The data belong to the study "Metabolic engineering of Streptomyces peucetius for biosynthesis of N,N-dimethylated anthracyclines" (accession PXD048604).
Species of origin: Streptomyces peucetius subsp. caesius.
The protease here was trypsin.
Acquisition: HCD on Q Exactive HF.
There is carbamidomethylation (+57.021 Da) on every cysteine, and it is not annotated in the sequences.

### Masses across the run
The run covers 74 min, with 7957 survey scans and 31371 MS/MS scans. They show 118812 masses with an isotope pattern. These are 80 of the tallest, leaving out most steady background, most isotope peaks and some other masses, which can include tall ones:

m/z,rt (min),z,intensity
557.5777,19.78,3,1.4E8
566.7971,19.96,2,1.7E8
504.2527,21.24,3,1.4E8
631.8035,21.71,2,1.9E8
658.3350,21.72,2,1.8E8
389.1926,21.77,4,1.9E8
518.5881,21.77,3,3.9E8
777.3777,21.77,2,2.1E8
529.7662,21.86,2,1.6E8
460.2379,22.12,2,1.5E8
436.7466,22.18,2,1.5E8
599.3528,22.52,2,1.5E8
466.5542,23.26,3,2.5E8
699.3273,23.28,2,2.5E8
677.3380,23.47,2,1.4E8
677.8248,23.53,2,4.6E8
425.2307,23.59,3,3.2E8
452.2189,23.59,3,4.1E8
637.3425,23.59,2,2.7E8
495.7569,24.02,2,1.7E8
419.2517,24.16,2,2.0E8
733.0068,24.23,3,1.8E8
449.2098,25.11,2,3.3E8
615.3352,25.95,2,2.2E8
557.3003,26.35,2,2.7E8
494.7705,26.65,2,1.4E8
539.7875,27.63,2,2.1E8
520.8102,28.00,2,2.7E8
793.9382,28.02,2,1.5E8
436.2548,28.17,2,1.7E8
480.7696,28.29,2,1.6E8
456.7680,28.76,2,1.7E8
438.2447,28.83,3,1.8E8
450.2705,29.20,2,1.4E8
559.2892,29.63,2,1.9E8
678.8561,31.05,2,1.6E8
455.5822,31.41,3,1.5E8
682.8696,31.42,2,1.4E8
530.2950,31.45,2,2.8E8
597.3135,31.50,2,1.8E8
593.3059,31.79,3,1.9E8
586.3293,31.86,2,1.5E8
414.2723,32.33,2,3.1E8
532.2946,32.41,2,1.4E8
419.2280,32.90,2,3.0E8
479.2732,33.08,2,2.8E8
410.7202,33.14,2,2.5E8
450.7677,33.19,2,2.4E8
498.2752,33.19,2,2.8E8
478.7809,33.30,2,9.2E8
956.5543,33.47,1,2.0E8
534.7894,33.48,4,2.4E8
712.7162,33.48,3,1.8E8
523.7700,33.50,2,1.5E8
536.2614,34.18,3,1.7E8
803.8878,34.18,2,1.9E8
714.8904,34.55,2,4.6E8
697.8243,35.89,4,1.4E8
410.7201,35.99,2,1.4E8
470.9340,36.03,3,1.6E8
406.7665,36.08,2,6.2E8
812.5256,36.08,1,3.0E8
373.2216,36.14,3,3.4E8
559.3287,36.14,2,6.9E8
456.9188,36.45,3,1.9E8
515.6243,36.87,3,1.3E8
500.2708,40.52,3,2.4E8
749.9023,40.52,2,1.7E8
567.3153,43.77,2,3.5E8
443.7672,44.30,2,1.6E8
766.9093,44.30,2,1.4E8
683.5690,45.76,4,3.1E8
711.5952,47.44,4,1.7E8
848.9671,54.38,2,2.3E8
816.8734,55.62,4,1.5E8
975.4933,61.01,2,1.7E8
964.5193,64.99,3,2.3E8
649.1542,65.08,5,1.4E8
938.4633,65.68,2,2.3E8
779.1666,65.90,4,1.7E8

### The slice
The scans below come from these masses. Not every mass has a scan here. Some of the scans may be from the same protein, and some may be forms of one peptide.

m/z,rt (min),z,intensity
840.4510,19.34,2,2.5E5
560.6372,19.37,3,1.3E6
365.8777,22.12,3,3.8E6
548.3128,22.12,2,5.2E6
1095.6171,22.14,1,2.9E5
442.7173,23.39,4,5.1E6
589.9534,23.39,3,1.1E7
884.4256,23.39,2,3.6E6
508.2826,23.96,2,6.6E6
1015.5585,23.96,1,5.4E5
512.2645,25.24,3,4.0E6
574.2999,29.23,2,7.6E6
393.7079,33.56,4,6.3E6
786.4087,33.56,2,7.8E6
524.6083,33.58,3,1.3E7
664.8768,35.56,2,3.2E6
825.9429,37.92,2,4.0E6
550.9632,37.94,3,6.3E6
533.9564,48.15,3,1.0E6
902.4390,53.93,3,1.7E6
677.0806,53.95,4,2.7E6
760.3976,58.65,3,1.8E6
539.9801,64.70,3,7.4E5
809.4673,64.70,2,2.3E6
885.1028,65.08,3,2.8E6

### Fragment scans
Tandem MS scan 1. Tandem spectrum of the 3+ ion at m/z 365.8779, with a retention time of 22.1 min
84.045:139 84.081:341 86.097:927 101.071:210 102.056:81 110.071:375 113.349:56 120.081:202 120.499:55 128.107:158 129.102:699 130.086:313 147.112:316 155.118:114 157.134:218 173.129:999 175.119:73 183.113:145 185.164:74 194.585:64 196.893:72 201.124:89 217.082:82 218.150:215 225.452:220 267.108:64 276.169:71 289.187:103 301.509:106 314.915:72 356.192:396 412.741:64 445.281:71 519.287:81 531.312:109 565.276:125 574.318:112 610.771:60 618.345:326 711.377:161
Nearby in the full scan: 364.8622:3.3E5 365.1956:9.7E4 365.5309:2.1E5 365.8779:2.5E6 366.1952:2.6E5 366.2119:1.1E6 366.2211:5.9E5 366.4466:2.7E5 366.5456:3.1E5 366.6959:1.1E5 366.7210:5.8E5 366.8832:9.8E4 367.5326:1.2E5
Possible identities:
- TVAIHEAGVAK - very high
From: Protein translocase subunit SecA (secA, A0ABY6I8V9)
What each peak is:
m/z 84.045: Imm-E-H2O
m/z 84.081: Imm-K-NH3
m/z 86.097: Imm-L/I
m/z 102.056: Imm-E
m/z 110.071: Imm-H
m/z 129.102: y1-H2O
m/z 130.086: y1-NH3
m/z 147.112: y1
m/z 173.129: a2
m/z 183.113: b2-H2O
m/z 201.124: b2
m/z 218.150: y2
m/z 267.108: int HE
m/z 356.192: y7^2+
m/z 412.741: y8^2+
m/z 445.281: y5
m/z 574.318: y6
m/z 711.377: y7

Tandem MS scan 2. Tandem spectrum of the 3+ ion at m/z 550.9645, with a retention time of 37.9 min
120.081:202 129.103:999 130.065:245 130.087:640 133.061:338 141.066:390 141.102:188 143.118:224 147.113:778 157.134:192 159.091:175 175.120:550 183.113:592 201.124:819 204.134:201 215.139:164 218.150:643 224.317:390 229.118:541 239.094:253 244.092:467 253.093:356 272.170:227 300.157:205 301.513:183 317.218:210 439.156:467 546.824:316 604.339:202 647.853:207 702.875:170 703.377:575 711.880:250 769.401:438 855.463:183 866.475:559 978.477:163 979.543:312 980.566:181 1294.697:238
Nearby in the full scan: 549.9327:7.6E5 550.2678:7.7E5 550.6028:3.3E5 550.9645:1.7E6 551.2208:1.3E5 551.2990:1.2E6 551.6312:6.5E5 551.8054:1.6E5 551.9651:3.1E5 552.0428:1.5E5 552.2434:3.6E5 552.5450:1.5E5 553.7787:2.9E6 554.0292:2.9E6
Possible identities:
- LDQSDLIYRTEVAK - very high
From: Protein translocase subunit SecA (secA, A0ABY6I8V9)
What each peak is:
m/z 129.103: y1-H2O
m/z 130.087: y1-NH3
m/z 147.113: y1
m/z 201.124: a2
m/z 218.150: y2
m/z 229.118: b2
m/z 244.092: int DQ
m/z 300.157: int EVA
m/z 317.218: y3
m/z 546.824: y9^2+
m/z 604.339: y10^2+
m/z 647.853: y11^2+
m/z 702.875: y12-H2O^2+
m/z 703.377: y12-NH3^2+
m/z 711.880: y12^2+
m/z 769.401: y13^2+
m/z 866.475: y7
m/z 979.543: y8
m/z 1294.697: y11

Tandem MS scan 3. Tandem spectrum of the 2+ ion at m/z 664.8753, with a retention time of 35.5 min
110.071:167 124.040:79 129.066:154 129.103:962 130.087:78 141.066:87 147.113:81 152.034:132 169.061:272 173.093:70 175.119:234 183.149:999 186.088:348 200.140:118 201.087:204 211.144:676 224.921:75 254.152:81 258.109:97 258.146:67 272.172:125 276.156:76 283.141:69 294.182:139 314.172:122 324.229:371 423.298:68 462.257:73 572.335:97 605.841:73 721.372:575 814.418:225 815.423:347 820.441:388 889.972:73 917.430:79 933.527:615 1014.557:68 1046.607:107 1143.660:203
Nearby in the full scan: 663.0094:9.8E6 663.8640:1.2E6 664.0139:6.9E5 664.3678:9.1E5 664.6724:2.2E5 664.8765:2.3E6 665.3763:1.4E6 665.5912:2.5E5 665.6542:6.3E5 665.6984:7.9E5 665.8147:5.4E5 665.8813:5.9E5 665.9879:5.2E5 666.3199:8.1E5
Possible identities:
- GQPILVGTTSVEK - very high
From: Protein translocase subunit SecA (secA, A0ABY6I8V9)
What each peak is:
m/z 129.103: y1-H2O
m/z 130.087: y1-NH3
m/z 147.113: y1
m/z 169.061: b2-NH3
m/z 186.088: b2
m/z 258.146: y2-H2O
m/z 276.156: y2
m/z 283.141: b3
m/z 324.229: int PIL
m/z 423.298: int PILV
m/z 462.257: y4
m/z 572.335: y11^2+
m/z 721.372: y7
m/z 820.441: y8
m/z 933.527: y9
m/z 1046.607: y10
m/z 1143.660: y11

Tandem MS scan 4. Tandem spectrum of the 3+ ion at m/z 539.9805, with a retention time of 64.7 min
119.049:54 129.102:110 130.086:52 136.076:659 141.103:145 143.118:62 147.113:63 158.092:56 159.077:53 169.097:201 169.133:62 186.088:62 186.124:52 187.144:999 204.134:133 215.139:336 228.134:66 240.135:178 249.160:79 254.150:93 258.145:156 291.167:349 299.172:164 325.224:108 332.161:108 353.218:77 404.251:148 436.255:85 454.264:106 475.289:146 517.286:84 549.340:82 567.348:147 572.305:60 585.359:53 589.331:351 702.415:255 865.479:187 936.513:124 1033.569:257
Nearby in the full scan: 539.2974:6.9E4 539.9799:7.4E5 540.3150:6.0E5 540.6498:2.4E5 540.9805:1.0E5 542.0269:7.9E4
Possible identities:
- TLVGTLPAYLNALSGK - very high
From: Protein translocase subunit SecA (secA, A0ABY6I8V9)
What each peak is:
m/z 129.102: y1-H2O
m/z 130.086: y1-NH3
m/z 136.076: Imm-Y
m/z 141.103: int PA-CO
m/z 147.113: y1
m/z 158.092: int NA-CO
m/z 159.077: int GT
m/z 169.097: int PA
m/z 186.088: int NA
m/z 186.124: y2-H2O
m/z 187.144: a2
m/z 204.134: y2
m/z 215.139: b2
m/z 228.134: int LN
m/z 240.135: int VGT-H2O
m/z 258.145: int VGT
m/z 291.167: y3
m/z 299.172: int LNA
m/z 332.161: int PAY
m/z 353.218: b4-H2O
m/z 404.251: y4
m/z 454.264: b5-H2O
m/z 475.289: y5
m/z 517.286: y10^2+
m/z 567.348: b6-H2O
m/z 572.305: y6-NH3
m/z 585.359: b6
m/z 589.331: y6
m/z 702.415: y7
m/z 865.479: y8
m/z 936.513: y9
m/z 1033.569: y10

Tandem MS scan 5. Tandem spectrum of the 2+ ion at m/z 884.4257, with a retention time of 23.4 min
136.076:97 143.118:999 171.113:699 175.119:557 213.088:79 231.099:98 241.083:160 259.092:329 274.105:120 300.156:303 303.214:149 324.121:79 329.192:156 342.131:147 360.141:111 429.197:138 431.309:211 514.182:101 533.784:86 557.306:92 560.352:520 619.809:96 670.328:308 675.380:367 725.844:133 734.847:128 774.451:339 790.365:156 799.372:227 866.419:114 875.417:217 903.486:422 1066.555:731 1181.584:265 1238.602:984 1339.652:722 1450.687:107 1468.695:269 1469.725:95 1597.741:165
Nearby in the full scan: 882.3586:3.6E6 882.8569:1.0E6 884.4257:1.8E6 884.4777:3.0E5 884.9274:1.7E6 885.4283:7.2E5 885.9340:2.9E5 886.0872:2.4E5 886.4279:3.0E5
Possible identities:
- GIEETGDYEVDEKKR - very high
From: Protein translocase subunit SecA (secA, A0ABY6I8V9)
What each peak is:
m/z 136.076: Imm-Y
m/z 143.118: a2
m/z 171.113: b2
m/z 175.119: y1
m/z 213.088: int ET-H2O
m/z 231.099: int ET
m/z 241.083: int EE-H2O
m/z 259.092: int EE
m/z 274.105: int TGD
m/z 300.156: b3
m/z 303.214: y2
m/z 342.131: int EET-H2O
m/z 360.141: int EET
m/z 429.197: b4
m/z 431.309: y3
m/z 533.784: y8^2+
m/z 560.352: y4
m/z 619.809: y10^2+
m/z 670.328: y11^2+
m/z 675.380: y5
m/z 725.844: y12-H2O^2+
m/z 734.847: y12^2+
m/z 774.451: y6
m/z 790.365: y13-H2O^2+
m/z 799.372: y13^2+
m/z 875.417: prec-H2O^2+
m/z 903.486: y7
m/z 1066.555: y8
m/z 1181.584: y9
m/z 1238.602: y10
m/z 1339.652: y11
m/z 1450.687: y12-H2O
m/z 1468.695: y12
m/z 1597.741: y13

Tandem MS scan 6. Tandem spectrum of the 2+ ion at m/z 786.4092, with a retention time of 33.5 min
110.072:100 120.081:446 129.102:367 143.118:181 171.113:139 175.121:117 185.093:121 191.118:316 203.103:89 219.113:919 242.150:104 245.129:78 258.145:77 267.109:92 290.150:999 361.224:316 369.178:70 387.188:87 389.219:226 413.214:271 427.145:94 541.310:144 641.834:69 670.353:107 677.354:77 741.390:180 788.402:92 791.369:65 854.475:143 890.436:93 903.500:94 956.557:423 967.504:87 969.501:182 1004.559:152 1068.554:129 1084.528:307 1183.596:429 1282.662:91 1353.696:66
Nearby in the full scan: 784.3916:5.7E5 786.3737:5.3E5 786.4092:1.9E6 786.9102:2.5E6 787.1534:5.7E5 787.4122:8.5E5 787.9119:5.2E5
Possible identities:
- FAAVVDDIAEKHEK - very high
From: Protein translocase subunit SecA (secA, A0ABY6I8V9)
What each peak is:
m/z 110.072: Imm-H
m/z 120.081: Imm-F
m/z 129.102: y1-H2O
m/z 143.118: int AV-CO
m/z 171.113: int AV
m/z 191.118: a2
m/z 219.113: b2
m/z 242.150: int AAV
m/z 258.145: y2-H2O
m/z 267.109: int HE
m/z 290.150: b3
m/z 361.224: a4
m/z 389.219: b4
m/z 413.214: y3
m/z 541.310: y4
m/z 641.834: y11^2+
m/z 670.353: y5
m/z 677.354: y12^2+
m/z 741.390: y6
m/z 854.475: y7
m/z 969.501: y8
m/z 1084.528: y9
m/z 1183.596: y10
m/z 1282.662: y11
m/z 1353.696: y12

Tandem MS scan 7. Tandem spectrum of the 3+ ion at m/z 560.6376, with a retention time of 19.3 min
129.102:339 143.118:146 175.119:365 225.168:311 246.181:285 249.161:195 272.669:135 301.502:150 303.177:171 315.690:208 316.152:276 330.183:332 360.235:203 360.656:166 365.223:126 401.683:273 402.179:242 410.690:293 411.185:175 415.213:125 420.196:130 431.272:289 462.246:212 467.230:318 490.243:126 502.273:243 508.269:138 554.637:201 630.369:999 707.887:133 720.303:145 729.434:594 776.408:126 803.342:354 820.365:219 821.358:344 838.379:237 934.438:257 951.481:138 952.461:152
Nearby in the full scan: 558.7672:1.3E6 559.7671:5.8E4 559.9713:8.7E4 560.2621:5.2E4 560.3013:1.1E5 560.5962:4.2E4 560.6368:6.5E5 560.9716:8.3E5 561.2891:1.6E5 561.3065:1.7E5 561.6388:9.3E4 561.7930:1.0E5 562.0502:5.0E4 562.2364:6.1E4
Possible identities:
- QHDREATIVAQAGRK - very high
From: Protein translocase subunit SecA (secA, A0ABY6I8V9)
What each peak is:
m/z 129.102: y1-H2O
m/z 315.690: y6^2+
m/z 360.235: y3
m/z 360.656: b6-NH3^2+
m/z 365.223: y7^2+
m/z 410.690: b7-H2O^2+
m/z 411.185: b7-NH3^2+
m/z 431.272: y4
m/z 467.230: b8-H2O^2+
m/z 554.637: prec-H2O^3+
m/z 630.369: y6
m/z 707.887: y13^2+
m/z 720.303: b6-NH3
m/z 729.434: y7
m/z 776.408: y14^2+
m/z 820.365: b7-H2O
m/z 821.358: b7-NH3
m/z 838.379: b7
m/z 934.438: b8-NH3

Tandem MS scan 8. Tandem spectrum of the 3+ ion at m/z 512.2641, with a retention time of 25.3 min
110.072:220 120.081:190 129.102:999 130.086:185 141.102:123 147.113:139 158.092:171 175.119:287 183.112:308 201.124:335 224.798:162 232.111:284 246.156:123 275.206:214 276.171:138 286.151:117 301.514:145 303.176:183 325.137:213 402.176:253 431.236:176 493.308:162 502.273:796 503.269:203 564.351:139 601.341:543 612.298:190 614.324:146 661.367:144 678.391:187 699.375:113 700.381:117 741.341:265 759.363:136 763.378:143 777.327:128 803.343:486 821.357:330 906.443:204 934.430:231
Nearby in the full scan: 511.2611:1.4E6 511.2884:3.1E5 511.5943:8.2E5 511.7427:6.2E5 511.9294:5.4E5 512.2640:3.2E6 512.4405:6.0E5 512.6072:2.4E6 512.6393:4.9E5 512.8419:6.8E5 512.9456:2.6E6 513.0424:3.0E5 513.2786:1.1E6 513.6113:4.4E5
Possible identities:
- (-17.03)-QHDREATIVAQAGR - very high
From: Protein translocase subunit SecA (secA, A0ABY6I8V9)
What each peak is:
m/z 110.072: Imm-H
m/z 158.092: y1-NH3
m/z 175.119: y1
m/z 286.151: y3-NH3
m/z 303.176: y3
m/z 325.137: b5^2+
m/z 402.176: b7-H2O^2+
m/z 431.236: y4
m/z 502.273: y5
m/z 601.341: y6
m/z 803.343: b7-H2O
m/z 821.357: b7
m/z 906.443: a8
m/z 934.430: b8

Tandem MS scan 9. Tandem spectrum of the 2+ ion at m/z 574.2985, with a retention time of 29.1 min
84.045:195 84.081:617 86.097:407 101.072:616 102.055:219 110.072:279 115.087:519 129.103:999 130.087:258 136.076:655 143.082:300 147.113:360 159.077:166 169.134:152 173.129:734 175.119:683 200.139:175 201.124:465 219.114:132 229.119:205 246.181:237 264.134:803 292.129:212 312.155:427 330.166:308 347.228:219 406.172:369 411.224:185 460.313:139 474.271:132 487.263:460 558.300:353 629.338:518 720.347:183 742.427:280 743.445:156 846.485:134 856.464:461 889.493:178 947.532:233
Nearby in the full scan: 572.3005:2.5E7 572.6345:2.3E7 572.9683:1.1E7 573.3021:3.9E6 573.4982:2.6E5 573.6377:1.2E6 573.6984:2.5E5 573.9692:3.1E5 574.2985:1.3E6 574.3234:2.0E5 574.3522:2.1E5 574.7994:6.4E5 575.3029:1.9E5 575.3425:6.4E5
Possible identities:
- GAVTVATNMAGR - low
- TVTIDDEAGVK - very low
More than one sequence is compatible with the scan.
From: Protein translocase subunit SecA (secA, A0ABY6I8V9), if the peptide is right
What each peak is for the first candidate:
m/z 101.072: a2
m/z 175.119: y1
m/z 200.139: a3
m/z 720.347: y7

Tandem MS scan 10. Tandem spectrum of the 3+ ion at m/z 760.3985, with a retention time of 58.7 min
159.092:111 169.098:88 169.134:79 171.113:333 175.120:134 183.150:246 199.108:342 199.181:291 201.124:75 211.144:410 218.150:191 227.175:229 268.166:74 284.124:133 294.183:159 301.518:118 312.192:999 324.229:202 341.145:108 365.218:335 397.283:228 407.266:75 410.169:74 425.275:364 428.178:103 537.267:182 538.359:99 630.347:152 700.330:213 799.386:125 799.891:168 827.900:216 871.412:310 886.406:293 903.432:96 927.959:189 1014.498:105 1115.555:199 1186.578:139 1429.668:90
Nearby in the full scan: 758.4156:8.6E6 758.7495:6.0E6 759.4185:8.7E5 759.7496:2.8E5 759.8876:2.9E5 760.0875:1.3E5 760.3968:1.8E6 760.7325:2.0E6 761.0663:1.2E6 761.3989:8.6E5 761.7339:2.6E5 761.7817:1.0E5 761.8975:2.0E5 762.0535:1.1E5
Possible identities:
- TPLIISGPADQATKWYGDFAK - very high
From: Protein translocase subunit SecA (secA, A0ABY6I8V9)
What each peak is:
m/z 159.092: Imm-W
m/z 169.098: int PA
m/z 171.113: a2
m/z 183.150: int PL-CO
m/z 199.108: b2
m/z 199.181: int LI-CO
m/z 201.124: y2-NH3
m/z 211.144: int PL
m/z 218.150: y2
m/z 227.175: int LI
m/z 284.124: int PAD
m/z 294.183: b3-H2O
m/z 312.192: b3
m/z 324.229: int PLI
m/z 341.145: int GPAD
m/z 365.218: y3
m/z 397.283: a4
m/z 407.266: b4-H2O
m/z 425.275: b4
m/z 537.267: y5
m/z 538.359: b5
m/z 700.330: y6
m/z 799.386: y14^2+
m/z 799.891: y14^2+ iso1
m/z 827.900: y15^2+
m/z 871.412: y16^2+
m/z 886.406: y7
m/z 927.959: y17^2+
m/z 1014.498: y8
m/z 1115.555: y9
m/z 1186.578: y10
m/z 1429.668: y12

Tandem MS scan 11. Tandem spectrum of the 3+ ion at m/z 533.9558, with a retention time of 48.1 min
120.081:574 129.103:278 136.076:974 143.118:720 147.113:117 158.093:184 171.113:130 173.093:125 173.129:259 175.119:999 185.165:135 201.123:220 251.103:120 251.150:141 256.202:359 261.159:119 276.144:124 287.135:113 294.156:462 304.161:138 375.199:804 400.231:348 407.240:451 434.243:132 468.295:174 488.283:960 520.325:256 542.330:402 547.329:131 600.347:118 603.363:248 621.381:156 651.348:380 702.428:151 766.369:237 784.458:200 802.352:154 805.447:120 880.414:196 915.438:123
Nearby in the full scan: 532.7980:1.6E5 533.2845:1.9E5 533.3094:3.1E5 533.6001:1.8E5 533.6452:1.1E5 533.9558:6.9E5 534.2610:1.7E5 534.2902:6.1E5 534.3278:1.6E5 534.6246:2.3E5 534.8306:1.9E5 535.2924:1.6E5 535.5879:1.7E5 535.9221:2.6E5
Possible identities:
- GVHIITVNDYLAER - low
- GVHLITVNDYLAER - low
The sequence fits with Ile and with Leu.
From: Protein translocase subunit SecA (secA, A0ABY6I8V9)
What each peak is for the first candidate:
m/z 129.103: a2
m/z 136.076: Imm-Y
m/z 158.093: y1-NH3
m/z 173.129: int TV-CO
m/z 175.119: y1
m/z 201.123: int TV
m/z 251.150: int HI
m/z 276.144: b3-H2O
m/z 287.135: y2-NH3
m/z 294.156: b3
m/z 304.161: y2
m/z 375.199: y3
m/z 407.240: b4
m/z 488.283: y4
m/z 520.325: b5
m/z 603.363: b6-H2O
m/z 651.348: y5
m/z 702.428: b7-H2O
m/z 766.369: y6
m/z 880.414: y7

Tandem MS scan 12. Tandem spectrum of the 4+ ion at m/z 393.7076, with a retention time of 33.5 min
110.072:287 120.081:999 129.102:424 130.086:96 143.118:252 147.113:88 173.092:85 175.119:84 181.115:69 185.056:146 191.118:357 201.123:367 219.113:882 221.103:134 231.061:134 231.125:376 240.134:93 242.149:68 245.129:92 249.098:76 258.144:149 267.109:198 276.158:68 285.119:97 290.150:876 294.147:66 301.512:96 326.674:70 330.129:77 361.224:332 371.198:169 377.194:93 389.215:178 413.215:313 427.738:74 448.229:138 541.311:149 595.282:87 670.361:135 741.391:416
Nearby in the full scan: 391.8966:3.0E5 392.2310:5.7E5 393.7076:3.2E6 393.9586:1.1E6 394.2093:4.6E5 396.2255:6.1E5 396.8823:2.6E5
Same neutral mass as scan 6, at another charge and at about the same time. Shared peaks include scan 6's b2, b3, b4, y3, y4, y5 and y6.
Possible identities:
- FAAVVDDIAEKHEK - very high
From: Protein translocase subunit SecA (secA, A0ABY6I8V9)
What each peak is:
m/z 110.072: Imm-H
m/z 120.081: Imm-F
m/z 129.102: y1-H2O
m/z 130.086: y1-NH3
m/z 147.113: y1
m/z 191.118: a2
m/z 219.113: b2
m/z 231.061: int DD
m/z 242.149: int AAV
m/z 249.098: int HE-H2O
m/z 258.144: y2-H2O
m/z 267.109: int HE
m/z 276.158: y2
m/z 290.150: b3
m/z 326.674: y5-H2O^2+
m/z 330.129: int VDD
m/z 361.224: a4
m/z 371.198: y6^2+
m/z 389.215: b4
m/z 413.215: y3
m/z 427.738: y7^2+
m/z 541.311: y4
m/z 670.361: y5
m/z 741.391: y6

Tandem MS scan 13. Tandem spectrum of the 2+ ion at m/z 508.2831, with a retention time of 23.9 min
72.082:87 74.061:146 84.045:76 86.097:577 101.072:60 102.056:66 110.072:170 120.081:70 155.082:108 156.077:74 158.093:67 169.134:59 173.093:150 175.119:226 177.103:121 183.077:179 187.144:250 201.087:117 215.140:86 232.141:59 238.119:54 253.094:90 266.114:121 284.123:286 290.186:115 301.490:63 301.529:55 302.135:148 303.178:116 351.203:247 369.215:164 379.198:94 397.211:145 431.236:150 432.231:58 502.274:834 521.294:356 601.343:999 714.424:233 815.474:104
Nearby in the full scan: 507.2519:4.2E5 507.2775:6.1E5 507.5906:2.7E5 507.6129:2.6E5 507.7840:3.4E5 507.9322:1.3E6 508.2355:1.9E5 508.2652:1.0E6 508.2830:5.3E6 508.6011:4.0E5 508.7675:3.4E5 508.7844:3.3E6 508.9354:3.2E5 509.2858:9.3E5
Compared with scan 8, this peptide measures about 519.22 Da lighter. Recurring here: that scan's y1, y3, y4, y5 and y6. Moved by the same mass: that scan's b7 to 302.135 (b3 here).
Possible identities:
- EATIVAQAGR - very high
From: Protein translocase subunit SecA (secA, A0ABY6I8V9)
What each peak is:
m/z 72.082: Imm-V
m/z 74.061: Imm-T
m/z 84.045: Imm-E-H2O
m/z 86.097: Imm-L/I
m/z 101.072: Imm-Q
m/z 102.056: a1
m/z 158.093: y1-NH3
m/z 173.093: a2
m/z 175.119: y1
m/z 183.077: b2-H2O
m/z 187.144: int TI-CO
m/z 201.087: b2
m/z 215.140: int TI
m/z 232.141: y2
m/z 284.123: b3-H2O
m/z 302.135: b3
m/z 303.178: y3
m/z 397.211: b4-H2O
m/z 431.236: y4
m/z 502.274: y5
m/z 601.343: y6
m/z 714.424: y7
m/z 815.474: y8

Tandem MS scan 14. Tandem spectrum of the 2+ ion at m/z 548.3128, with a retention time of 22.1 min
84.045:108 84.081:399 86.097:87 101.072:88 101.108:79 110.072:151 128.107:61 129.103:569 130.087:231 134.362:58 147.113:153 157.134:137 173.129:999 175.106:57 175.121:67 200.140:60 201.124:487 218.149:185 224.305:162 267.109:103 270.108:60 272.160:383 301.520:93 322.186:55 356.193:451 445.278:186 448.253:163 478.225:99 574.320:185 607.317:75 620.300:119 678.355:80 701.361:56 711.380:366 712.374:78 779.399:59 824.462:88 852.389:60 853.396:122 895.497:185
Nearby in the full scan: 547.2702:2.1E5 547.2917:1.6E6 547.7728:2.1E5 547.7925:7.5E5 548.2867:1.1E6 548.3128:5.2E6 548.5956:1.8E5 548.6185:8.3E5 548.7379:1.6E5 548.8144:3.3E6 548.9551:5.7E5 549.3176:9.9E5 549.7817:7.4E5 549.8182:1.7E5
The same neutral mass as scan 1, in a different charge state and at about the same time. Recurring here: that scan's b2, y1, y2, y5, y6, y7 and y7^2+.
Possible identities:
- TVAIHEAGVAK - very high
From: Protein translocase subunit SecA (secA, A0ABY6I8V9)
What each peak is:
m/z 84.045: Imm-E-H2O
m/z 84.081: Imm-K-NH3
m/z 86.097: Imm-L/I
m/z 101.108: Imm-K
m/z 110.072: Imm-H
m/z 129.103: y1-H2O
m/z 130.087: y1-NH3
m/z 147.113: y1
m/z 173.129: a2
m/z 200.140: y2-H2O
m/z 201.124: b2
m/z 218.149: y2
m/z 267.109: int HE
m/z 272.160: b3
m/z 322.186: int AIH
m/z 356.193: y7^2+
m/z 445.278: y5
m/z 448.253: y9^2+
m/z 574.320: y6
m/z 711.380: y7
m/z 779.399: b8
m/z 824.462: y8
m/z 895.497: y9

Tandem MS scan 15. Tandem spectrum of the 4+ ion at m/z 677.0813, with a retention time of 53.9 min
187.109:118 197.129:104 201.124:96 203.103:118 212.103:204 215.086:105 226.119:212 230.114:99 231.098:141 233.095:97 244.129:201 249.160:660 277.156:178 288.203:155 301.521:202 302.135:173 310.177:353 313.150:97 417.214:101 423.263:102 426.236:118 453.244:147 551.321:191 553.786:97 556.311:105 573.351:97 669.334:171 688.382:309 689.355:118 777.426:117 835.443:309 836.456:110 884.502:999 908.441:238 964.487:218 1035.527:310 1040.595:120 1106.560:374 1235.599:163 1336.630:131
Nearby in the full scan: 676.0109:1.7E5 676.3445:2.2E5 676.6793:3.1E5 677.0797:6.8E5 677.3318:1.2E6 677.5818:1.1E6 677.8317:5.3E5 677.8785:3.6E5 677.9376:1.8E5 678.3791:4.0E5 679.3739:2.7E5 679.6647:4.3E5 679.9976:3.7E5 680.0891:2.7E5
Possible identities:
- LYDKLSGMTGTAMTEAAEFHQIYK - very high
From: Protein translocase subunit SecA (secA, A0ABY6I8V9)
What each peak is:
m/z 201.124: int LS
m/z 203.103: int TE-CO
m/z 212.103: int GTA-H2O
m/z 215.086: int MT-H2O
m/z 230.114: int GTA
m/z 231.098: int TE
m/z 233.095: int MT
m/z 249.160: a2
m/z 277.156: b2
m/z 302.135: int TEA
m/z 310.177: y2
m/z 423.263: y3
m/z 551.321: y4
m/z 553.786: y9^2+
m/z 688.382: y5
m/z 777.426: b7
m/z 835.443: y6
m/z 908.441: b8
m/z 964.487: y7
m/z 1035.527: y8
m/z 1106.560: y9
m/z 1235.599: y10
m/z 1336.630: y11
Probable co-eluting peptide: AATAGVPVDIWVR/2 at m/z 677.88, with b3 244.129, y4 573.351, y7 884.502, y9 1040.595

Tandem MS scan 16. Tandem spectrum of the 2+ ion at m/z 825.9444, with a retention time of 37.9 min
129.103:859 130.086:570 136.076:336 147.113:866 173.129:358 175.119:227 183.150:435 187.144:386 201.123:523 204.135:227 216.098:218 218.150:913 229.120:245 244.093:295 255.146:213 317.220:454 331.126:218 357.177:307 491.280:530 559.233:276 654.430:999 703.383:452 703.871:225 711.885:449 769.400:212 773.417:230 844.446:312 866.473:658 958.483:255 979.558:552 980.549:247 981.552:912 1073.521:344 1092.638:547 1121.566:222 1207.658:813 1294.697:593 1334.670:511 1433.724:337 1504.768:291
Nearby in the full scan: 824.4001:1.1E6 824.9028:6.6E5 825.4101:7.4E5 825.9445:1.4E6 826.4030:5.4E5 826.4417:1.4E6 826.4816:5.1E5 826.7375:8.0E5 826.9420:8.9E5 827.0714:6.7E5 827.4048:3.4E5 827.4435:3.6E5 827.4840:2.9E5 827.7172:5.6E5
Same neutral mass as scan 2, in a different charge state and at about the same time. Recurring here: that scan's y1, y2, y3, y7, y8, y11, y12^2+ and y13^2+.
Possible identities:
- LDQSDLIYRTEVAK - very high
From: Protein translocase subunit SecA (secA, A0ABY6I8V9)
What each peak is:
m/z 129.103: y1-H2O
m/z 130.086: y1-NH3
m/z 136.076: Imm-Y
m/z 147.113: y1
m/z 201.123: a2
m/z 216.098: int QS
m/z 218.150: y2
m/z 229.120: b2
m/z 244.093: int DQ
m/z 317.220: y3
m/z 331.126: int DQS
m/z 357.177: b3
m/z 559.233: b5
m/z 703.383: y12-NH3^2+
m/z 711.885: y12^2+
m/z 769.400: y13^2+
m/z 866.473: y7
m/z 979.558: y8
m/z 1092.638: y9
m/z 1207.658: y10
m/z 1294.697: y11
m/z 1334.670: b11
m/z 1433.724: b12
m/z 1504.768: b13

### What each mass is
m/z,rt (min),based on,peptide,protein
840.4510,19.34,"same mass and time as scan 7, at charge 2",QHDREATIVAQAGRK,secA
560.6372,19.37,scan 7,QHDREATIVAQAGRK,secA
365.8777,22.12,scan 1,TVAIHEAGVAK,secA
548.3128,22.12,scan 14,TVAIHEAGVAK,secA
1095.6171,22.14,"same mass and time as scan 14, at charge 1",TVAIHEAGVAK,secA
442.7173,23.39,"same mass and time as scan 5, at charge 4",GIEETGDYEVDEKKR,secA
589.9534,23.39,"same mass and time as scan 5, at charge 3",GIEETGDYEVDEKKR,secA
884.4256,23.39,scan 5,GIEETGDYEVDEKKR,secA
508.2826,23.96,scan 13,EATIVAQAGR,secA
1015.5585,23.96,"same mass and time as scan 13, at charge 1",EATIVAQAGR,secA
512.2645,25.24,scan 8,(-17.03)-QHDREATIVAQAGR,secA
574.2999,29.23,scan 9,GAVTVATNMAGR (only a guess),"secA, if the peptide is right"
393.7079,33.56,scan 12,FAAVVDDIAEKHEK,secA
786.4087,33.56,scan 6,FAAVVDDIAEKHEK,secA
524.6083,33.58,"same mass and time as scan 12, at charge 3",FAAVVDDIAEKHEK,secA
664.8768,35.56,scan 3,GQPILVGTTSVEK,secA
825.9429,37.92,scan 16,LDQSDLIYRTEVAK,secA
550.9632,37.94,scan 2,LDQSDLIYRTEVAK,secA
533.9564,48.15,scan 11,GVHIITVNDYLAER (I or L uncertain),secA
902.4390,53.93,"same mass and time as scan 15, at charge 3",LYDKLSGMTGTAMTEAAEFHQIYK,secA
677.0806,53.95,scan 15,LYDKLSGMTGTAMTEAAEFHQIYK,secA
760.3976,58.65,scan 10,TPLIISGPADQATKWYGDFAK,secA
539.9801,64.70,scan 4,TLVGTLPAYLNALSGK,secA
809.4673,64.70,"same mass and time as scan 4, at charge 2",TLVGTLPAYLNALSGK,secA
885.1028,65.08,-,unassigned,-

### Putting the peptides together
- Scans 1, 2, 3, 4, 5, 6, 7, 8, 10, 11, 12, 13, 14, 15 and 16: 12 peptides of Protein translocase subunit SecA (secA, A0ABY6I8V9). These scans cover residues 107-136, 219-239, 255-280, 375-398, 413-453 and 475-489 of its 938 residues. Scan 9 may belong here too.